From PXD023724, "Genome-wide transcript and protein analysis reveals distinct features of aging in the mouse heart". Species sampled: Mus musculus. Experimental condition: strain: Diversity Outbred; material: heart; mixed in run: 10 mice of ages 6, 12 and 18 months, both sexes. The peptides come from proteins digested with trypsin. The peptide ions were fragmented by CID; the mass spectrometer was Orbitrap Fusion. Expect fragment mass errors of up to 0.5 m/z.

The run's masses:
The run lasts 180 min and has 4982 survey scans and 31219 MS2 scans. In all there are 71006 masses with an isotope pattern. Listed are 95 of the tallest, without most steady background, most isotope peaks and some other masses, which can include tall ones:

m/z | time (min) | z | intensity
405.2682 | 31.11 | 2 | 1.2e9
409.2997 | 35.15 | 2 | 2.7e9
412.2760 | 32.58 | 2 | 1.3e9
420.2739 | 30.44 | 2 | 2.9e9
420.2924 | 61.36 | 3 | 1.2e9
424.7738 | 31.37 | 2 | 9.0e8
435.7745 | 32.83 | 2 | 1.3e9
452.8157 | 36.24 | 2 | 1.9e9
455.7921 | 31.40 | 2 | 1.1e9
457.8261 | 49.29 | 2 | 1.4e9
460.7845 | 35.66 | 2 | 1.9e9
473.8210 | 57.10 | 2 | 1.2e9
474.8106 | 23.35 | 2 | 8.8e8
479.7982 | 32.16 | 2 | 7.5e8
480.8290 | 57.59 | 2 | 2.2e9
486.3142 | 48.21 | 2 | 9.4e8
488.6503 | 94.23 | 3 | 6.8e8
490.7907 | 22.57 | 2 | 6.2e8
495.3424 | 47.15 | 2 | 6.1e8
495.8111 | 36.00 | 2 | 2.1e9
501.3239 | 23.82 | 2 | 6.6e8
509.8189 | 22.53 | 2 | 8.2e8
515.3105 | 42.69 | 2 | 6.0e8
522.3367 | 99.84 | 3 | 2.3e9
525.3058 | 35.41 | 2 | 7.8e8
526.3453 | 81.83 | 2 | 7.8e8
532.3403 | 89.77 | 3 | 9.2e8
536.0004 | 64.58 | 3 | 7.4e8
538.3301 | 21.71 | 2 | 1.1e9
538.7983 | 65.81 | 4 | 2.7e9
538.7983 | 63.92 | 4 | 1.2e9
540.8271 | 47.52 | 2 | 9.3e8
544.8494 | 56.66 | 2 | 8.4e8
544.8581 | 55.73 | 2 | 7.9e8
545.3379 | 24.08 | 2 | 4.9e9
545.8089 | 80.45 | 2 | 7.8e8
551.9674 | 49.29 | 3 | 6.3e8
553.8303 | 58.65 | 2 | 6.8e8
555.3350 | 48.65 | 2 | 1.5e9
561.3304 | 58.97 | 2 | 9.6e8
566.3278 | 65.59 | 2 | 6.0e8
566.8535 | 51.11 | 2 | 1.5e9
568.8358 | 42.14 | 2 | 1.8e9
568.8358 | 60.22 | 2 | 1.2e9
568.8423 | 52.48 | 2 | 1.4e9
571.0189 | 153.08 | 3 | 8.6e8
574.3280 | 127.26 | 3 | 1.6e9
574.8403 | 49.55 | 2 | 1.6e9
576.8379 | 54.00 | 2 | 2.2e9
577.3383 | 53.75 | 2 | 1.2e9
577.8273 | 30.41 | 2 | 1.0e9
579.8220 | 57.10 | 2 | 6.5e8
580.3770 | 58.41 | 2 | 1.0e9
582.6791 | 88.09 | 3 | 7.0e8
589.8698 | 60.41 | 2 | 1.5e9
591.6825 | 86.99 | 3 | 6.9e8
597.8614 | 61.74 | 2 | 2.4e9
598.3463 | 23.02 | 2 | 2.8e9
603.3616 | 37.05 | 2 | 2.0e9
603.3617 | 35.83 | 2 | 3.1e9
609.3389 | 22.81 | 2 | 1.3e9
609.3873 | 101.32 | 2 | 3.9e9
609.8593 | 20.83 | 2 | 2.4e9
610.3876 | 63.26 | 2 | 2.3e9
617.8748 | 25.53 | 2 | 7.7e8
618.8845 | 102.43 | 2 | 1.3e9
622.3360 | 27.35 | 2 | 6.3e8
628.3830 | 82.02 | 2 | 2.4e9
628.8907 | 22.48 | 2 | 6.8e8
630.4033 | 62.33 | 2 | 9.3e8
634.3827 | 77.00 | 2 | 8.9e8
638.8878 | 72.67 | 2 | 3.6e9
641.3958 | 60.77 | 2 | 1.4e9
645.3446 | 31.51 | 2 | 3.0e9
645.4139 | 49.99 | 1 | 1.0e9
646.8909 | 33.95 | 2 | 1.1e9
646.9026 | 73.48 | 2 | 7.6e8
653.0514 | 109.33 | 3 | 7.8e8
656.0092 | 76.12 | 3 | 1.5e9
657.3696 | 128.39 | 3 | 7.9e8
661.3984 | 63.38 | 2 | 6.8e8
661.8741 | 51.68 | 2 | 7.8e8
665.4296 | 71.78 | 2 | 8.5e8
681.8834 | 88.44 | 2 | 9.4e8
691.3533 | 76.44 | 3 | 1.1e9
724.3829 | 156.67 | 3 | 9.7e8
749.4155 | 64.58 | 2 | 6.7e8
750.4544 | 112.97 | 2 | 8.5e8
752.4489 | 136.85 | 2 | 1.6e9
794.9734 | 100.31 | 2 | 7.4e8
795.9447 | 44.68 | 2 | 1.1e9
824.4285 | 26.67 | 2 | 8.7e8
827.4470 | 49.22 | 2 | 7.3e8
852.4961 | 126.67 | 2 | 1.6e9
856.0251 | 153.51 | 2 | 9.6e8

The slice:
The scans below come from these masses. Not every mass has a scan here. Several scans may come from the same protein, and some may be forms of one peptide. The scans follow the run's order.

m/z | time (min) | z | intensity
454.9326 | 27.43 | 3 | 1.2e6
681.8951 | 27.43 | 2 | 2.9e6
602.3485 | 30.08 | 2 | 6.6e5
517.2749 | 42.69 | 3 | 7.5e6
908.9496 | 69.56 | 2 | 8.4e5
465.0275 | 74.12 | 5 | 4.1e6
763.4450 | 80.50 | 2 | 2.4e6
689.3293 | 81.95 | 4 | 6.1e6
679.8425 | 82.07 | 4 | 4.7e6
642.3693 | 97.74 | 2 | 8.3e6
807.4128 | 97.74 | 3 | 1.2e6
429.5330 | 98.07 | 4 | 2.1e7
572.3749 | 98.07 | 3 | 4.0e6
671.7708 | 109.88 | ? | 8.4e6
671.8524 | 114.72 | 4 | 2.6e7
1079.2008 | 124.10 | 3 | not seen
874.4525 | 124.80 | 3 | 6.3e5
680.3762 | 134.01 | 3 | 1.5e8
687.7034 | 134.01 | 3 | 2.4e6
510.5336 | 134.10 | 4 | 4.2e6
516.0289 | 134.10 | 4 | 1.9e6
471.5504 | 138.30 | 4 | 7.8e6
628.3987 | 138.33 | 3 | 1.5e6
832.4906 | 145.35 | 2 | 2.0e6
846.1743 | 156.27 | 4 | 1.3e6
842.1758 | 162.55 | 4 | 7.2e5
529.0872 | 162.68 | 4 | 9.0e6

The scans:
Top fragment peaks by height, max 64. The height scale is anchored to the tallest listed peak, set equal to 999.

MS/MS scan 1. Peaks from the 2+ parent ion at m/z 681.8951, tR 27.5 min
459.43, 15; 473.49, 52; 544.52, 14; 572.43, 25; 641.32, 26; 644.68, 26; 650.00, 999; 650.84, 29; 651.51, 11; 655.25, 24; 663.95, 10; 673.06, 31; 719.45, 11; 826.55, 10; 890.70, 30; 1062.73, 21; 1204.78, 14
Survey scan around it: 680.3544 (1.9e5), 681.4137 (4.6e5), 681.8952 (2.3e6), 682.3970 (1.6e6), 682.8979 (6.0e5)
Likeliest peptide: (+229.16)-ASAIM(+15.99)GNPK(+229.16) (very likely)
Peak annotations:
473.49: y2
644.68: y4
1062.73: y8
459.43: b3
572.43: b4
719.45: b5
890.70: b7
673.06: parent-H2O^2

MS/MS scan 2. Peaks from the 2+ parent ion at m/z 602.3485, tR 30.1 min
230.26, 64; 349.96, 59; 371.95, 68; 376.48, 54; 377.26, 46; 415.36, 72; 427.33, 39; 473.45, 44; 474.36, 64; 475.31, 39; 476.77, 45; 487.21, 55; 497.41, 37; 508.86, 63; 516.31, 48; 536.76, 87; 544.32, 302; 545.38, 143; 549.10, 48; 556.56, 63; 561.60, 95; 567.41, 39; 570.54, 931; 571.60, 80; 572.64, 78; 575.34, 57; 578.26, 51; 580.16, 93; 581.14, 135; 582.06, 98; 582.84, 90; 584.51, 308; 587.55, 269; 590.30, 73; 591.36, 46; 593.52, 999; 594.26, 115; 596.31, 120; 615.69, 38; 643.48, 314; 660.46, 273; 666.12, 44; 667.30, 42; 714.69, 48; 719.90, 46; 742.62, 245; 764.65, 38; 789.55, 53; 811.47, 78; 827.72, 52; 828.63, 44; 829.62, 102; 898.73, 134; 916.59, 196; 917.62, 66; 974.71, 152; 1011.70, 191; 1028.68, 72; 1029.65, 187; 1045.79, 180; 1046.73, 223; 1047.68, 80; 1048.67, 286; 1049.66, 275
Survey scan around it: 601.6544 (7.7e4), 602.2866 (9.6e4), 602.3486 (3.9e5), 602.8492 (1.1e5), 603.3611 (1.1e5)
Likeliest peptide: (+229.16)-GQEVVSSIR (near certain)
Peak annotations:
561.60: y5
660.46: y6
789.55: y7
415.36: b2
544.32: b3
643.48: b4
742.62: b5
829.62: b6
916.59: b7
1029.65: b8
811.47: b6-H2O
1011.70: b8-H2O
516.31: a3
593.52: parent-H2O^2
594.26: parent-NH3^2
545.38: b3 13C

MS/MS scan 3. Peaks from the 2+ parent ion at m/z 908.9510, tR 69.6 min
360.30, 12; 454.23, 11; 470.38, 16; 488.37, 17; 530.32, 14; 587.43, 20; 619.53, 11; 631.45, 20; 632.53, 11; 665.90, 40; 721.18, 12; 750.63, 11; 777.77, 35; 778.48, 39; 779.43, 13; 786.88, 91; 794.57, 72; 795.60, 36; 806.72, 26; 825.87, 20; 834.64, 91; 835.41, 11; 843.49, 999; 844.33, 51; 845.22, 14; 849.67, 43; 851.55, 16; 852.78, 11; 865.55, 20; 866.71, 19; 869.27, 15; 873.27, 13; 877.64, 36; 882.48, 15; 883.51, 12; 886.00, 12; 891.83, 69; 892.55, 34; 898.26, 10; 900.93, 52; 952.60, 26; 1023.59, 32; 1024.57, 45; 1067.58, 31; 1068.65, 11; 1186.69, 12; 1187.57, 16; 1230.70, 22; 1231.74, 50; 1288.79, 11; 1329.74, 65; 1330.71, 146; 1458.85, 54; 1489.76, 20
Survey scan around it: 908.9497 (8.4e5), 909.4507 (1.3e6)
Likeliest peptide: (+229.16)-VSNTYGTDYVQNLN (near certain)
Peak annotations:
360.30: y3
488.37: y4
587.43: y5
1023.59: y9
794.57: b5
952.60: b7
1067.58: b8
1230.70: b9
1329.74: b10
834.64: b6-NH3
795.60: b5 13C
1068.65: b8 13C

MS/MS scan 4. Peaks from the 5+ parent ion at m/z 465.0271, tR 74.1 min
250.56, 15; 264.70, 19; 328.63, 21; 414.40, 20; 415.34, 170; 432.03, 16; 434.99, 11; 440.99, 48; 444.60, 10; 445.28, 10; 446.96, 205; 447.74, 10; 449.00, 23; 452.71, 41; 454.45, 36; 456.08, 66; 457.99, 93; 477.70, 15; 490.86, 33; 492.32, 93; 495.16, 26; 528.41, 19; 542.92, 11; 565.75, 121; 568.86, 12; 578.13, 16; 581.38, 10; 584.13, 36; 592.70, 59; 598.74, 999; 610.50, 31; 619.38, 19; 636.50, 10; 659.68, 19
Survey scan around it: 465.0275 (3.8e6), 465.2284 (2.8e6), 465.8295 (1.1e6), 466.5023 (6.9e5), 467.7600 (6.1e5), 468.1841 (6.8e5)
Likeliest peptide: (+229.16)-NALVSHLDGTTPVC(+57.02)EDIGR, carrying a calcium ion in place of two protons (+37.947 Da) at an undetermined site (toss-up)
Peak annotations:
492.32: y8^2
565.75: y15^3
598.74: y16^3
415.34: b2

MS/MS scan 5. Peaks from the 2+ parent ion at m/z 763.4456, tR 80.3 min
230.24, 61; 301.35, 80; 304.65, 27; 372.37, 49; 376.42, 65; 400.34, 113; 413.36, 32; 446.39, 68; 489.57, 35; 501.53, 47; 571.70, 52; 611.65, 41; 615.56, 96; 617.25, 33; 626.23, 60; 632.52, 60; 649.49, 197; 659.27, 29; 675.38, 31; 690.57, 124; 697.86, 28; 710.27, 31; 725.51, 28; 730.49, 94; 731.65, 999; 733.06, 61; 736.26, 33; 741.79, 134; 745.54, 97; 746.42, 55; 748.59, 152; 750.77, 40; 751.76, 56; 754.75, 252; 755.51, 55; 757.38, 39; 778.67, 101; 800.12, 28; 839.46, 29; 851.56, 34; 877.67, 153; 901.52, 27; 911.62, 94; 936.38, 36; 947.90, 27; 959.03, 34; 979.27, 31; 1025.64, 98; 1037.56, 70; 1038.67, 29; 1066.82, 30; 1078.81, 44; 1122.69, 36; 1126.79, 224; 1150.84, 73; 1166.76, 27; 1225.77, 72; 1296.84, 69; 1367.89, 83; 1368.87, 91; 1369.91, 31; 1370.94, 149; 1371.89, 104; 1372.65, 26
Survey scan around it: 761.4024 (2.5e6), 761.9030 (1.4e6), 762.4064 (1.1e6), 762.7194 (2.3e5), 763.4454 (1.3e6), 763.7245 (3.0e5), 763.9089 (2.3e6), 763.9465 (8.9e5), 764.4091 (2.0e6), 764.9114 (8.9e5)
Likeliest peptide: (+229.16)-AVTNYVC(+57.02)LK(+229.16) (near certain)
Peak annotations:
376.42: y1
489.57: y2
649.49: y3
748.59: y4
911.62: y5
1025.64: y6
1126.79: y7
1225.77: y8
301.35: b1
400.34: b2
501.53: b3
615.56: b4
778.67: b5
877.67: b6
1037.56: b7
1150.84: b8
632.52: y3-NH3
730.49: y4-H2O
731.65: y4-NH3
372.37: a2
1122.69: a8
754.75: parent-H2O^2
1038.67: b7 13C

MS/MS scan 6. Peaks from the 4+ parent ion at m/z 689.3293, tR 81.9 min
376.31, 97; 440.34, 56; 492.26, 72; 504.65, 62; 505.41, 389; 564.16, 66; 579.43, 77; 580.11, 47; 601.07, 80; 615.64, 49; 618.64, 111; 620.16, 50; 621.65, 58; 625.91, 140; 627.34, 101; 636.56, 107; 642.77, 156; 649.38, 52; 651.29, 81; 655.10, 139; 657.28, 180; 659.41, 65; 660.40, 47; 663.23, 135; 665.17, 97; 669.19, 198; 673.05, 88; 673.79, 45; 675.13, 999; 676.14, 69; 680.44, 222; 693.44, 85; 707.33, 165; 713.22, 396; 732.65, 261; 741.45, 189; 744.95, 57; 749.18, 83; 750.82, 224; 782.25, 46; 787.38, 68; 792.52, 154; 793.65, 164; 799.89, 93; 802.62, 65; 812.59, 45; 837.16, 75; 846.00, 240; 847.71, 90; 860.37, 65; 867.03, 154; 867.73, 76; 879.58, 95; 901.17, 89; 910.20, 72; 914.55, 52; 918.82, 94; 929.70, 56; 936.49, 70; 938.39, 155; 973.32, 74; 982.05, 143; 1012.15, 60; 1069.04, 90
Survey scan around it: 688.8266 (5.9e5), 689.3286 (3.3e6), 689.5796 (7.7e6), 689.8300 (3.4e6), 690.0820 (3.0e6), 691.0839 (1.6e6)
Likeliest peptide: (+229.16)-FDSNVSGQSSFGTSPAADNIEK(+229.16) with a calcium ion in place of two protons (+37.947 Da); the site is not settled (very likely)
Peak annotations:
376.31: y1
505.41: y2
618.64: y3
732.65: y4
802.62: y13^2
846.00: y14^2
910.20: y15^2
982.05: y17^2
492.26: b2
579.43: b3
792.52: b5
879.58: b6
936.49: b7
1012.15: b18^2
1069.04: b19^2
713.22: b12-H2O^2
693.44: b4 or b11^2

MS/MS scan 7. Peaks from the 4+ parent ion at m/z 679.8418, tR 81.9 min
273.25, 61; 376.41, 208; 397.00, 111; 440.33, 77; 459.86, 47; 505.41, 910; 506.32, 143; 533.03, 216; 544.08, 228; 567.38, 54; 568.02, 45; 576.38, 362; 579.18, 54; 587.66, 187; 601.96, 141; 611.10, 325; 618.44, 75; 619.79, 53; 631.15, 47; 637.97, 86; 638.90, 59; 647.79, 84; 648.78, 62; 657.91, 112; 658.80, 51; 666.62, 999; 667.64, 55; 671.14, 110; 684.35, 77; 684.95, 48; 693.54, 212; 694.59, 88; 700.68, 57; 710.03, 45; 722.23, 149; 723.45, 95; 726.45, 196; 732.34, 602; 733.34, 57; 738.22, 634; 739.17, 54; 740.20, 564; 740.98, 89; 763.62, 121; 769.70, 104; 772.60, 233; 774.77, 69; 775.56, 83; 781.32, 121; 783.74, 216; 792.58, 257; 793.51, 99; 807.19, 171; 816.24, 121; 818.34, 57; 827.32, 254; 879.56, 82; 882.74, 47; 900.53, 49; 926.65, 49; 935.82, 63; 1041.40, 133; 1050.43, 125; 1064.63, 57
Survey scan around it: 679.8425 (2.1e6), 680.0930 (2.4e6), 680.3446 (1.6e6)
Compared with scan 6, the neutral mass is about 37.95 Da lighter. Shared peaks include that scan's b5, b6, y1, y2, y3 and y4. Shifted by that mass, divided by the ion's charge: scan 6's b19^2 to 1050.43, y13^2 to 783.74, y14^2 to 827.32.
Likeliest peptide: (+229.16)-FDSNVSGQSSFGTSPAADNIEK(+229.16) (near certain)
Peak annotations:
376.41: y1
505.41: y2
618.44: y3
732.34: y4
544.08: y8^2
587.66: y9^2
637.97: y10^2
666.62: y11^2
740.20: y12^2
783.74: y13^2
827.32: y14^2
792.58: b5
879.56: b6
1064.63: b8
576.38: b9^2
722.23: b12^2
772.60: b13^2
816.24: b14^2
935.82: b17^2
1050.43: b19^2
763.62: b13-H2O^2
807.19: b14-H2O^2
926.65: b17-H2O^2
693.54: b4 or b11^2
506.32: y2 13C
733.34: y4 13C
793.51: b5 13C

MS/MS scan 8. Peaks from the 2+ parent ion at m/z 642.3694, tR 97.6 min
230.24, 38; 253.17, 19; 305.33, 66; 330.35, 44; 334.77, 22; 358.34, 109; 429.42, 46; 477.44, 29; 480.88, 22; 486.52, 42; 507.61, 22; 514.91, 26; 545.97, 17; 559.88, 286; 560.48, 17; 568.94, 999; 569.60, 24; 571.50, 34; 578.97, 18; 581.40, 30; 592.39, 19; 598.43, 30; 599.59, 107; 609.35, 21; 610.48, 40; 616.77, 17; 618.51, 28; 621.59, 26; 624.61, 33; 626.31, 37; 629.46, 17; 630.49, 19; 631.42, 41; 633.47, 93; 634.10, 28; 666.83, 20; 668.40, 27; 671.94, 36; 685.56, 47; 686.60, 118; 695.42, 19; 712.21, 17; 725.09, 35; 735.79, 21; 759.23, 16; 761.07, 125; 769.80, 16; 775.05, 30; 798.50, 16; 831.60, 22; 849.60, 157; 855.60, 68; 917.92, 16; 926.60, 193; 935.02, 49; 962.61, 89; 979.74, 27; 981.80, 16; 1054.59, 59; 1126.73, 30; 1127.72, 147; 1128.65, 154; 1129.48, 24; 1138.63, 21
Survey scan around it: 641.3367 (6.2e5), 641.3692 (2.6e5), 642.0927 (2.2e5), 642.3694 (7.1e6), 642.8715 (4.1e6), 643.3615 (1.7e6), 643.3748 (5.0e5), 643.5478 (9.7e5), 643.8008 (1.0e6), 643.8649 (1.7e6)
Likeliest peptide: (+229.16)-QAGLSYIRF (near certain)
Peak annotations:
598.43: y4
685.56: y5
855.60: y7
926.60: y8
358.34: b1
429.42: b2
486.52: b3
599.59: b4
686.60: b5
849.60: b6
962.61: b7
559.88: b8^2
305.33: y2-NH3
831.60: b6-H2O
330.35: a1
571.50: a4
633.47: parent-H2O^2

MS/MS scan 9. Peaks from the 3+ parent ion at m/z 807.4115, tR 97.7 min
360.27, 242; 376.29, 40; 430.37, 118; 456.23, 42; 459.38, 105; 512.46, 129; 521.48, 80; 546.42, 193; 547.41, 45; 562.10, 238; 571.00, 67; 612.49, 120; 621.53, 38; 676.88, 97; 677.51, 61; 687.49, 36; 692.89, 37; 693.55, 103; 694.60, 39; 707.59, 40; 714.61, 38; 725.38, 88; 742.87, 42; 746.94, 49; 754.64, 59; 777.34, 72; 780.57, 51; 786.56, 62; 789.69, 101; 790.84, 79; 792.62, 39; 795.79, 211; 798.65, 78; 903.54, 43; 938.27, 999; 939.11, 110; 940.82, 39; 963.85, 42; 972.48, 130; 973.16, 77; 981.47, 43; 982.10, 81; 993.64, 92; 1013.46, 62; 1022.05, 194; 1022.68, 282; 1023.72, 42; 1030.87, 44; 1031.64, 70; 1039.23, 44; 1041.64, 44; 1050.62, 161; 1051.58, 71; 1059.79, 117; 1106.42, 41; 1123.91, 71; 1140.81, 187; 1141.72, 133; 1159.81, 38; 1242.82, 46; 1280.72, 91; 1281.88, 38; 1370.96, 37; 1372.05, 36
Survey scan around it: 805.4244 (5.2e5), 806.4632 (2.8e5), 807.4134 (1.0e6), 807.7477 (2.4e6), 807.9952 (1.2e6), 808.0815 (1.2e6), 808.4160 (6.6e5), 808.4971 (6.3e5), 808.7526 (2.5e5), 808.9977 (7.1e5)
Likeliest peptide: (+229.16)-SLPGGLDATVTEGGENFSVGQR (near certain)
Peak annotations:
360.27: y3
459.38: y4
546.42: y5
693.55: y6
993.64: y9
1050.62: y10
1280.72: y12
430.37: b2
754.64: b6
1041.64: b9
521.48: b9^2
1140.81: b10
621.53: b11^2
1370.96: b12
714.61: b13^2
938.27: b17^2
1059.79: b20^2
612.49: b11-H2O^2
676.88: b12-H2O^2
798.65: b15-H2O^2
1022.05: b19-H2O^2
547.41: y5 13C
694.60: y6 13C
1051.58: y10 13C
1141.72: b10 13C
1281.88: y12 13C
1372.05: b12 13C

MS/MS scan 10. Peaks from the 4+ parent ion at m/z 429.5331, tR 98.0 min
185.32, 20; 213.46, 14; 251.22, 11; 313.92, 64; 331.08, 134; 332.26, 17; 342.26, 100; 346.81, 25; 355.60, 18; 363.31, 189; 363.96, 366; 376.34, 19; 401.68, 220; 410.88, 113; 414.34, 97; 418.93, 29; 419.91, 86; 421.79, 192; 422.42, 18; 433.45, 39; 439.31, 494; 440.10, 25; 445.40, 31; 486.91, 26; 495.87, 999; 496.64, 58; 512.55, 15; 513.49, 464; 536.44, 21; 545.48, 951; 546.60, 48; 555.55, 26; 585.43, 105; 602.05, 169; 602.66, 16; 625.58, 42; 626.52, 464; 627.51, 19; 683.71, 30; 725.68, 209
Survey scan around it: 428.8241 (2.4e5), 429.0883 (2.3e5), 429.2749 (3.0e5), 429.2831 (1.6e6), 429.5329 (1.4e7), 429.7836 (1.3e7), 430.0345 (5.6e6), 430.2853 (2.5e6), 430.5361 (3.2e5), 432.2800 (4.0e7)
Likeliest peptide: (+229.16)-AIVIVLGHHLGK(+229.16) (near certain)
Peak annotations:
433.45: y2
683.71: y4
342.26: y4^2
439.31: y6^2
495.87: y7^2
331.08: y7^3
545.48: y8^2
602.05: y9^2
414.34: b2
513.49: b3
626.52: b4
725.68: b5
419.91: b6^2
585.43: b9^2
410.88: y5^2 or b6-H2O^2
627.51: b4 13C

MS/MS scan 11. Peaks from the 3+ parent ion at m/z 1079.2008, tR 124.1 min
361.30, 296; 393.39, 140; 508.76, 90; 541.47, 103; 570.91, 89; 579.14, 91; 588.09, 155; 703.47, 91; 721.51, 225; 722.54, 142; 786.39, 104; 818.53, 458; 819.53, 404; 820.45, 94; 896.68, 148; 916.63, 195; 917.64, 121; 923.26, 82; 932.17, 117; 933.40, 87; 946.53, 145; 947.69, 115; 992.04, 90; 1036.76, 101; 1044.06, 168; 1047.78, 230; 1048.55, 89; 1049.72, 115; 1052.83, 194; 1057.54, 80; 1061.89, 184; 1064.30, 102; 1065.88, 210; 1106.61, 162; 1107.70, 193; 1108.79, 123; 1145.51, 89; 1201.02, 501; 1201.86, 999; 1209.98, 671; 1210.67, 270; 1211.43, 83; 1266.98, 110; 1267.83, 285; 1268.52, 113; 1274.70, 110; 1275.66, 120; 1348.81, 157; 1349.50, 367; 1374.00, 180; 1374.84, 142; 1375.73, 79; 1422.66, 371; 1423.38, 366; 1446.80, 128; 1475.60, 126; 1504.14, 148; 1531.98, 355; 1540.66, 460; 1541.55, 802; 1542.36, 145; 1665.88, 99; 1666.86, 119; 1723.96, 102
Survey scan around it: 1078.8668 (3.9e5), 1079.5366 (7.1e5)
Likeliest peptide: (+229.16)-YFYDQC(+57.02)PAVAGYGPIEQ(+0.98)LPDYNRIR (toss-up) or (+229.16)-YFYDQC(+57.02)PAVAGYGPIEQLPDYN(+0.98)RIR (toss-up)
The doubt is over which residue is modified.
Peak annotations under the best match:
721.51: y5
361.30: y5^2
786.39: y13^2
896.68: y15^2
932.17: y16^2
1065.88: y19^2
1145.51: y20^2
1209.98: y21^2
1348.81: y23^2
1422.66: y24^2
393.39: b1
703.47: b3
818.53: b4
946.53: b5
1106.61: b6
1274.70: b8
1201.02: b19^2
541.47: y4-NH3
916.63: y7-NH3
923.26: y16-H2O^2
917.64: y7-NH3 13C

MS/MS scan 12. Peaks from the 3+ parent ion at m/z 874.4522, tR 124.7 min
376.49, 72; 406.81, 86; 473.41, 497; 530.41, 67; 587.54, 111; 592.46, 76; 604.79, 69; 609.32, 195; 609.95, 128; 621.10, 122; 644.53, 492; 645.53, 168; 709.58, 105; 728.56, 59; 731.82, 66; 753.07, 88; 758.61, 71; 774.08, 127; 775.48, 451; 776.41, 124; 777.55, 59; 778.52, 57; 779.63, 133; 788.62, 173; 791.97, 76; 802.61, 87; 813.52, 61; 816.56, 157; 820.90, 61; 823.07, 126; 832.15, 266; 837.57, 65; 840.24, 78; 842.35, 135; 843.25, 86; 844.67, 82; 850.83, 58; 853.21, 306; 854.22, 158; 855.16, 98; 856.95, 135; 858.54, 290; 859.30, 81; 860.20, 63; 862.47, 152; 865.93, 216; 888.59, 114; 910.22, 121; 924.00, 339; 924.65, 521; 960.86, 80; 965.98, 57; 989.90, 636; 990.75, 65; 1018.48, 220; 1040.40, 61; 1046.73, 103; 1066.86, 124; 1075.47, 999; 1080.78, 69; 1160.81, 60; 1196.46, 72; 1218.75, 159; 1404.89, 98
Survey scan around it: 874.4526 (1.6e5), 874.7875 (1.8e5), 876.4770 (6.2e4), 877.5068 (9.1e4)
Likeliest peptide: (+229.16)-RYFDSFGDLSSASAIMGNPK(+229.16) (near certain)
Peak annotations:
376.49: y1
473.41: y2
587.54: y3
644.53: y4
775.48: y5
888.59: y6
1046.73: y8
1404.89: y12
862.47: y15^2
609.32: b8^2
709.58: b10^2
753.07: b11^2
788.62: b12^2
832.15: b13^2
924.00: b15^2
989.90: b16^2
1018.48: b17^2
1075.47: b18^2
758.61: y5-NH3
779.63: b12-H2O^2
823.07: b13-H2O^2
858.54: b14-H2O^2
645.53: y4 13C
776.41: y5 13C

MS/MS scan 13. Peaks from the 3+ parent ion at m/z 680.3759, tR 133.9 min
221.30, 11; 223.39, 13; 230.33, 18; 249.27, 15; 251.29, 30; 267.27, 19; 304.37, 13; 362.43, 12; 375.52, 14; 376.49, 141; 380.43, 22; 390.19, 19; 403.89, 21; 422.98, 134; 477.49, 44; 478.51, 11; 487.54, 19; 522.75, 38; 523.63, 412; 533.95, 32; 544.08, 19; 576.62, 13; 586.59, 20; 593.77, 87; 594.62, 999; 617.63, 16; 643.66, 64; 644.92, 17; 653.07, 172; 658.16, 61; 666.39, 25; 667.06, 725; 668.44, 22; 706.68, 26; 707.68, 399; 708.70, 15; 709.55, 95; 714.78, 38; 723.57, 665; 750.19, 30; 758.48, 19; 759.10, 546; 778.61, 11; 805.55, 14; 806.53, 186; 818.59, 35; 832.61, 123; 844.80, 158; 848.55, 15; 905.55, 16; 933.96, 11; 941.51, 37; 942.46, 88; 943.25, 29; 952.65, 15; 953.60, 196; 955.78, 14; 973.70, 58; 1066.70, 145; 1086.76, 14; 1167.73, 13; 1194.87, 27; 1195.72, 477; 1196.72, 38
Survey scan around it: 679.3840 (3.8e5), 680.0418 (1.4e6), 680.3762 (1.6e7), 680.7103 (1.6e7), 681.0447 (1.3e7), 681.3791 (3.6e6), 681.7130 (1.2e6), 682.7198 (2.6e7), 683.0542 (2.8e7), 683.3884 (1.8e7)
Likeliest peptide: (+229.16)-NNGAGYFLEHLAFK(+229.16) (near certain)
Peak annotations:
376.49: y1
523.63: y2
594.62: y3
707.68: y4
844.80: y5
422.98: y5^2
973.70: y6
586.59: b4
643.66: b5
806.53: b6
953.60: b7
477.49: b7^2
1066.70: b8
533.95: b8^2
1195.72: b9
667.06: b10^2
723.57: b11^2
759.10: b12^2
832.61: b13^2
658.16: b10-H2O^2
714.78: b11-H2O^2
750.19: b12-H2O^2
708.70: y4 13C
1196.72: b9 13C

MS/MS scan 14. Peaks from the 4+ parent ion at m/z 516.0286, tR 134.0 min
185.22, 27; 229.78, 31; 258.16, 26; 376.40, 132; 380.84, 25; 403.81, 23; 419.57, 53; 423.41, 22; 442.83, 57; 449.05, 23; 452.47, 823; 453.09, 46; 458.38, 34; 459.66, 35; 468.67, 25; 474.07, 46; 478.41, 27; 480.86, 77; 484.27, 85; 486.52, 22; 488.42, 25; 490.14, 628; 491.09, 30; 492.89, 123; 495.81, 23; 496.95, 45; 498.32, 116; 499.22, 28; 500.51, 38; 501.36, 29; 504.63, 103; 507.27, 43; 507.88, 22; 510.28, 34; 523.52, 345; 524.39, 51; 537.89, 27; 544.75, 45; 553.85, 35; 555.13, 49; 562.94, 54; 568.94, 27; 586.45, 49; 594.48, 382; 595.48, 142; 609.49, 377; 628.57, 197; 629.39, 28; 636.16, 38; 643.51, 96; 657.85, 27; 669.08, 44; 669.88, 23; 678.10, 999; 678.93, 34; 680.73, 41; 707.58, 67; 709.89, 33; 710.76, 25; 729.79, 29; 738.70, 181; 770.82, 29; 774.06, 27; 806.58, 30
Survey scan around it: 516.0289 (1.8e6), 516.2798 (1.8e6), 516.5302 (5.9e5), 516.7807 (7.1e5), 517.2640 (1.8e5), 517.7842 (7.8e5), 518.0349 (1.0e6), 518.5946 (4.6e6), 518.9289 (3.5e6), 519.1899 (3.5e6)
Against scan 13, the neutral mass is about 21.98 Da heavier. Shared peaks include that scan's b4, b5, b6, y1, y2, y3 and y4. Moved by the same mass, divided by the ion's charge: scan 13's b10^2 to 678.10.
Likeliest peptide: (+229.16)-NNGAGYFLEHLAFK(+229.16), carrying a sodium ion in place of a proton (+21.982 Da) at an undetermined site (very likely)
Peak annotations:
376.40: y1
523.52: y2
594.48: y3
707.58: y4
628.57: y8^2
738.70: y10^2
492.89: y10^3
774.06: y11^2
458.38: b2
586.45: b4
643.51: b5
806.58: b6
609.49: b9^2
678.10: b10^2
498.32: b3-NH3 or y6^2
524.39: y2 13C
595.48: y3 13C

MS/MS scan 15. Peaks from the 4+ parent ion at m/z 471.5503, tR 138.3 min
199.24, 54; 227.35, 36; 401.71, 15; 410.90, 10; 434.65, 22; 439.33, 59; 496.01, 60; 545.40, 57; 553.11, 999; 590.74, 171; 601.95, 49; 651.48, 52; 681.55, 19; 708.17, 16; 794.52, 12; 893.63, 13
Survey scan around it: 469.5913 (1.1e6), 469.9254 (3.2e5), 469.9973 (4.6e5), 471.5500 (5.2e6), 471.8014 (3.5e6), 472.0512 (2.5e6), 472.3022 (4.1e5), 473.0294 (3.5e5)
Relative to scan 10, the neutral mass is about 168.07 Da heavier. Shared peaks include that scan's y6^2, y8^2 and y9^2. Shifted by that mass: scan 10's b3 to 681.55 (b7 here), b4 to 794.52 (b8 here), b5 to 893.63 (b9 here).
Likeliest peptide: LLGNAIVIVLGHHLGK(+229.16) (near certain)
Peak annotations:
439.33: y6^2
545.40: y8^2
601.95: y9^2
651.48: y10^2
434.65: y10^3
553.11: y14^3
590.74: y15^3
227.35: b2
681.55: b7
794.52: b8
893.63: b9
199.24: a2

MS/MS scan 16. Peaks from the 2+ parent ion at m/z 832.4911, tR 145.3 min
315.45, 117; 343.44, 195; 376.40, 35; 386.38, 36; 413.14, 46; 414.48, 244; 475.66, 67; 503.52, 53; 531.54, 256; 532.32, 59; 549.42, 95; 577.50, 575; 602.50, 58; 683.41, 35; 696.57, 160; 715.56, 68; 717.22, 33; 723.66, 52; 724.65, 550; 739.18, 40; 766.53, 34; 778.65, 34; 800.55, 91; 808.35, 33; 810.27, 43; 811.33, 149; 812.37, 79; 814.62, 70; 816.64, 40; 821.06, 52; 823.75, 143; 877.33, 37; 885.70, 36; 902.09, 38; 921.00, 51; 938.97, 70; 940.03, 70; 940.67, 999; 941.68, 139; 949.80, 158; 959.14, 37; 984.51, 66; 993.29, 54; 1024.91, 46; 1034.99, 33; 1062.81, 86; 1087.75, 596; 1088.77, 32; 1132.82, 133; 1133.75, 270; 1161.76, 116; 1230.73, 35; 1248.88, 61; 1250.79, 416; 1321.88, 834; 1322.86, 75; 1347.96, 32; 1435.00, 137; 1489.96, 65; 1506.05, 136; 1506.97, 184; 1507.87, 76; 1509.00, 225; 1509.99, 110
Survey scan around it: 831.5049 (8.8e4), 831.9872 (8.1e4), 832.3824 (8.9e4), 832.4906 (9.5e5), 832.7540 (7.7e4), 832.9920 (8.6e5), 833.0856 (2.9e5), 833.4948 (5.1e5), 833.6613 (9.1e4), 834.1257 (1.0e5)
Likeliest peptide: (+229.16)-IAYFPQIVSVAAR (near certain)
Peak annotations:
503.52: y5
602.50: y6
715.56: y7
940.67: y9
1087.75: y10
1250.79: y11
1321.88: y12
343.44: b1
414.48: b2
577.50: b3
724.65: b4
949.80: b6
1062.81: b7
1161.76: b8
1248.88: b9
1347.96: b10
1489.96: b12
315.45: a1
386.38: a2
549.42: a3
696.57: a4
1133.75: a8
823.75: parent-H2O^2
941.68: y9 13C
1088.77: y10 13C
1322.86: y12 13C

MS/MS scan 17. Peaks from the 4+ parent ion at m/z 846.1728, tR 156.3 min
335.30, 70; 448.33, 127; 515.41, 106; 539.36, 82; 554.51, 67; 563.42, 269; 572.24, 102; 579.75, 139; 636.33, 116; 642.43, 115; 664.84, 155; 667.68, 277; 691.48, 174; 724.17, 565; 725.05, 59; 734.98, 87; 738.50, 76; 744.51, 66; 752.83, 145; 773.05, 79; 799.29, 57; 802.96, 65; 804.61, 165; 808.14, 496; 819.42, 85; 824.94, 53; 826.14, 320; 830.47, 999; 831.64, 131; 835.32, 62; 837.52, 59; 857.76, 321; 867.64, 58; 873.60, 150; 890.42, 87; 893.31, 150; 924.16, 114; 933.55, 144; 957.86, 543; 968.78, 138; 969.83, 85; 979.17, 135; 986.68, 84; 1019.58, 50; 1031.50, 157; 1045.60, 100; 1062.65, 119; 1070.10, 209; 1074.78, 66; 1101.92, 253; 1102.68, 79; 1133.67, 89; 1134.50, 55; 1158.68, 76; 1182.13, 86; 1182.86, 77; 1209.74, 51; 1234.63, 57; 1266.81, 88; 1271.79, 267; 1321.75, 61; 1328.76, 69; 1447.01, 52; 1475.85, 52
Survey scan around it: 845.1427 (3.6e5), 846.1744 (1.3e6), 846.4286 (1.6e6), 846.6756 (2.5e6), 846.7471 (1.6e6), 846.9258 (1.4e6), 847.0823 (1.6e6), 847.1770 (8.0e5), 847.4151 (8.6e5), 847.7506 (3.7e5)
Likeliest peptide: (+229.16)-FRLNFLSPELPAVAEFSTNETM(+15.99)GHSADR (near certain)
Peak annotations:
448.33: y4
642.43: y6
890.42: y8
1019.58: y9
1133.67: y10
1234.63: y11
1321.75: y12
734.98: y13^2
799.29: y14^2
835.32: y15^2
968.78: y18^2
554.51: b7^2
667.68: b9^2
1447.01: b10
724.17: b10^2
808.14: b12^2
857.76: b13^2
893.31: b14^2
957.86: b15^2
1074.78: b17^2
979.17: b24^3
1070.10: b27^3
515.41: b2-H2O
826.14: y23^3 or y15-H2O^2
1031.50: b16^2 or b26^3
1134.50: y10 13C

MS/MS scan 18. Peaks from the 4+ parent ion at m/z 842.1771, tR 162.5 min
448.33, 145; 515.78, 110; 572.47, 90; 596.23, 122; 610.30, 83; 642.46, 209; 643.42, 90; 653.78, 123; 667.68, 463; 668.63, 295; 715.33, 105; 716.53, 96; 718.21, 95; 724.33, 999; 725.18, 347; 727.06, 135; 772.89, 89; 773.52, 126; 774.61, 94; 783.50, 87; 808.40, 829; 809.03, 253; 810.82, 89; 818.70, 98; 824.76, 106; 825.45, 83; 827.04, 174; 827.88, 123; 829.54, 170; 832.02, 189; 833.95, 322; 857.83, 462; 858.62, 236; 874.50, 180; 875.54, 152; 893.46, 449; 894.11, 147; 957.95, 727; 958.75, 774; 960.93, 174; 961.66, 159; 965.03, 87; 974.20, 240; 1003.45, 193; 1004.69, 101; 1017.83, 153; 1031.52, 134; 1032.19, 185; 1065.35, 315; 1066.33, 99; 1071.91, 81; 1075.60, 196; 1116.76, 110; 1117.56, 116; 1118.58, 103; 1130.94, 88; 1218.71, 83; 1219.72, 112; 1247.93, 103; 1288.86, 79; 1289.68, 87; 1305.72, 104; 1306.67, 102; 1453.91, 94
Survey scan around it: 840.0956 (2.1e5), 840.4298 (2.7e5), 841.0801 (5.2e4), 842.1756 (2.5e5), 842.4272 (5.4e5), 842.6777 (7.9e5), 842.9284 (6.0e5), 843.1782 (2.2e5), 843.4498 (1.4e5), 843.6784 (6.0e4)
Compared with scan 17, this peptide measures about 15.98 Da lighter. Recurring here: that scan's b9^2, b10^2, b12^2, b13^2, b14^2, b15^2, y4 and y6. Shifted by that mass: that scan's y8 to 874.50, y9 to 1003.45, y10 to 1117.56, y11 to 1218.71, y12 to 1305.72.
Likeliest peptide: (+229.16)-FRLNFLSPELPAVAEFSTNETMGHSADR (near certain)
Peak annotations:
448.33: y4
642.46: y6
773.52: y7
874.50: y8
1003.45: y9
1117.56: y10
1218.71: y11
1305.72: y12
727.06: y13^2
827.04: y15^2
960.93: y18^2
667.68: b9^2
724.33: b10^2
808.40: b12^2
857.83: b13^2
893.46: b14^2
957.95: b15^2
1031.52: b16^2
643.42: y6 13C
1118.58: y10 13C
1306.67: y12 13C

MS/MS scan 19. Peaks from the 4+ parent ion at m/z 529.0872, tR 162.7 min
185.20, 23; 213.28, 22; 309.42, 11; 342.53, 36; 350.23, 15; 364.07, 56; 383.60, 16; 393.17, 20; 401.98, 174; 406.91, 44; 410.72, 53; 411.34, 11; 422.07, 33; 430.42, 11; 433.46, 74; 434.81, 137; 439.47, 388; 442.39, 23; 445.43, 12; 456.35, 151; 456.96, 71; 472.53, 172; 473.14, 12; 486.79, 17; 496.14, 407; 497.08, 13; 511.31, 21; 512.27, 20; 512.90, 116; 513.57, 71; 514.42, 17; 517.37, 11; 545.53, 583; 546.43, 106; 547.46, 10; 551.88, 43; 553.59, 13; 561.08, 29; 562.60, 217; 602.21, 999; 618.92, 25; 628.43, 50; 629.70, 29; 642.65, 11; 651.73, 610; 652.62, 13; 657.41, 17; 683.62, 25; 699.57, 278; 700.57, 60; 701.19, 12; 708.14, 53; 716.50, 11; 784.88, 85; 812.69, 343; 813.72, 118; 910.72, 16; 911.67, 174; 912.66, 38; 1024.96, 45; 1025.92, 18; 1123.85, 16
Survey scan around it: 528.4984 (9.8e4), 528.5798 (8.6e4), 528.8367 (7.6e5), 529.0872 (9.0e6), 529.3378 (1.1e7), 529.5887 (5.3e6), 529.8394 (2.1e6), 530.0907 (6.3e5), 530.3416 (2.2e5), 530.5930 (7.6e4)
Against scan 15, the neutral mass is about 230.15 Da heavier. Recurring here: that scan's y6^2, y8^2, y9^2, y10^2 and y10^3. Moved by the same mass: scan 15's b7 to 911.67, b8 to 1024.96, b9 to 1123.85.
Likeliest peptide: (+229.16)-LLGN(+0.98)AIVIVLGHHLGK(+229.16) (likely)
Peak annotations:
433.46: y2
683.62: y4
342.53: y4^2
439.47: y6^2
545.53: y8^2
364.07: y8^3
602.21: y9^2
401.98: y9^3
651.73: y10^2
434.81: y10^3
708.14: y11^2
472.53: y11^3
456.35: b2
513.57: b3
628.43: b4
699.57: b5
812.69: b6
911.67: b7
1024.96: b8
512.90: b8^2
1123.85: b9
562.60: b9^2
618.92: b10^2
784.88: b13^2
496.14: y12^3 or y7^2
514.42: b3 13C
700.57: b5 13C
813.72: b6 13C
912.66: b7 13C
1025.92: b8 13C

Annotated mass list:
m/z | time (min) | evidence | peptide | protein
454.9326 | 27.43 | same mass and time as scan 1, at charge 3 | (+229.16)-ASAIM(+15.99)GNPK(+229.16) | Hbb-b2 (or a close relative)
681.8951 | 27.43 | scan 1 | (+229.16)-ASAIM(+15.99)GNPK(+229.16) | Hbb-b2 (or a close relative)
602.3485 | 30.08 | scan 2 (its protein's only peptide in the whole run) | (+229.16)-GQEVVSSIR | Dhrsx (rests on one peptide)
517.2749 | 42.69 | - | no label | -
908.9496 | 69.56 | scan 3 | (+229.16)-VSNTYGTDYVQNLN | Mtnd4l
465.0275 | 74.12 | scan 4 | (+229.16)-NALVSHLDGTTPVC(+57.02)EDIGR, carrying a calcium ion in place of two protons (+37.947 Da) at an undetermined site (only a guess) | Uqcrc1, if the peptide is right
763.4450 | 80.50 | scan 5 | (+229.16)-AVTNYVC(+57.02)LK(+229.16) | Abcc9
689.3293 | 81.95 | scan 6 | (+229.16)-FDSNVSGQSSFGTSPAADNIEK(+229.16) + a calcium ion in place of two protons (+37.947 Da) (site open) | Ociad1
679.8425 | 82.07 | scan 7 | (+229.16)-FDSNVSGQSSFGTSPAADNIEK(+229.16) | Ociad1
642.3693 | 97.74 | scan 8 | (+229.16)-QAGLSYIRF | Atp5f1e
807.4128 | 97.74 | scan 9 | (+229.16)-SLPGGLDATVTEGGENFSVGQR | Abcc9
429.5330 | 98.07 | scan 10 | (+229.16)-AIVIVLGHHLGK(+229.16) | Hbb-b2 (or a close relative)
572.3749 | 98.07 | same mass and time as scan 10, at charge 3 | (+229.16)-AIVIVLGHHLGK(+229.16) | Hbb-b2 (or a close relative)
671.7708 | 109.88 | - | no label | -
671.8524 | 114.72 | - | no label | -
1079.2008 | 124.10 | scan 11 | (+229.16)-YFYDQC(+57.02)PAVAGYGPIEQ(+0.98)LPDYNRIR (site uncertain) | Uqcrc1
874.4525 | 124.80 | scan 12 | (+229.16)-RYFDSFGDLSSASAIMGNPK(+229.16) | Hbb-b2 (or a close relative)
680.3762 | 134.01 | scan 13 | (+229.16)-NNGAGYFLEHLAFK(+229.16) | Uqcrc1
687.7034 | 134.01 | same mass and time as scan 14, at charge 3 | (+229.16)-NNGAGYFLEHLAFK(+229.16) with a sodium ion in place of a proton (+21.982 Da); the site is not settled | Uqcrc1
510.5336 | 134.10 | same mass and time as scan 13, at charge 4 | (+229.16)-NNGAGYFLEHLAFK(+229.16) | Uqcrc1
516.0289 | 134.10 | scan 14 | (+229.16)-NNGAGYFLEHLAFK(+229.16), carrying a sodium ion in place of a proton (+21.982 Da) at an undetermined site | Uqcrc1
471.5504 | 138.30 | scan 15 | LLGNAIVIVLGHHLGK(+229.16) | Hbb-b2 (or a close relative)
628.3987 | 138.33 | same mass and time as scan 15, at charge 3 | LLGNAIVIVLGHHLGK(+229.16) | Hbb-b2 (or a close relative)
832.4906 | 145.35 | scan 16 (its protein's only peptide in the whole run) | (+229.16)-IAYFPQIVSVAAR | Isoc2a (rests on one peptide)
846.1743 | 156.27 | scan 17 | (+229.16)-FRLNFLSPELPAVAEFSTNETM(+15.99)GHSADR | Hadhb
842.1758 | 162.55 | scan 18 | (+229.16)-FRLNFLSPELPAVAEFSTNETMGHSADR | Hadhb
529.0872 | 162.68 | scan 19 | (+229.16)-LLGN(+0.98)AIVIVLGHHLGK(+229.16) (uncertain) | Hbb-b2 (or a close relative), if the peptide is right

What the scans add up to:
- Scans 1, 10, 12 and 15: 4 peptides of Hemoglobin subunit beta-2 (Hbb-b2, P02089). These scans cover residues 41-60 and 106-121 of its 147 residues. Scan 19 may belong here too.
- Scans 5 and 9: 2 peptides of ATP-binding cassette sub-family C member 9 (Abcc9, P70170). These scans cover residues 257-265 and 1430-1451 of its 1546 residues.
- Scans 11, 13 and 14: 2 peptides of Cytochrome b-c1 complex subunit 1, mitochondrial (Uqcrc1, Q9CZ13). These scans cover residues 86-99 and 448-472 of its 480 residues. Scan 4 may belong here too.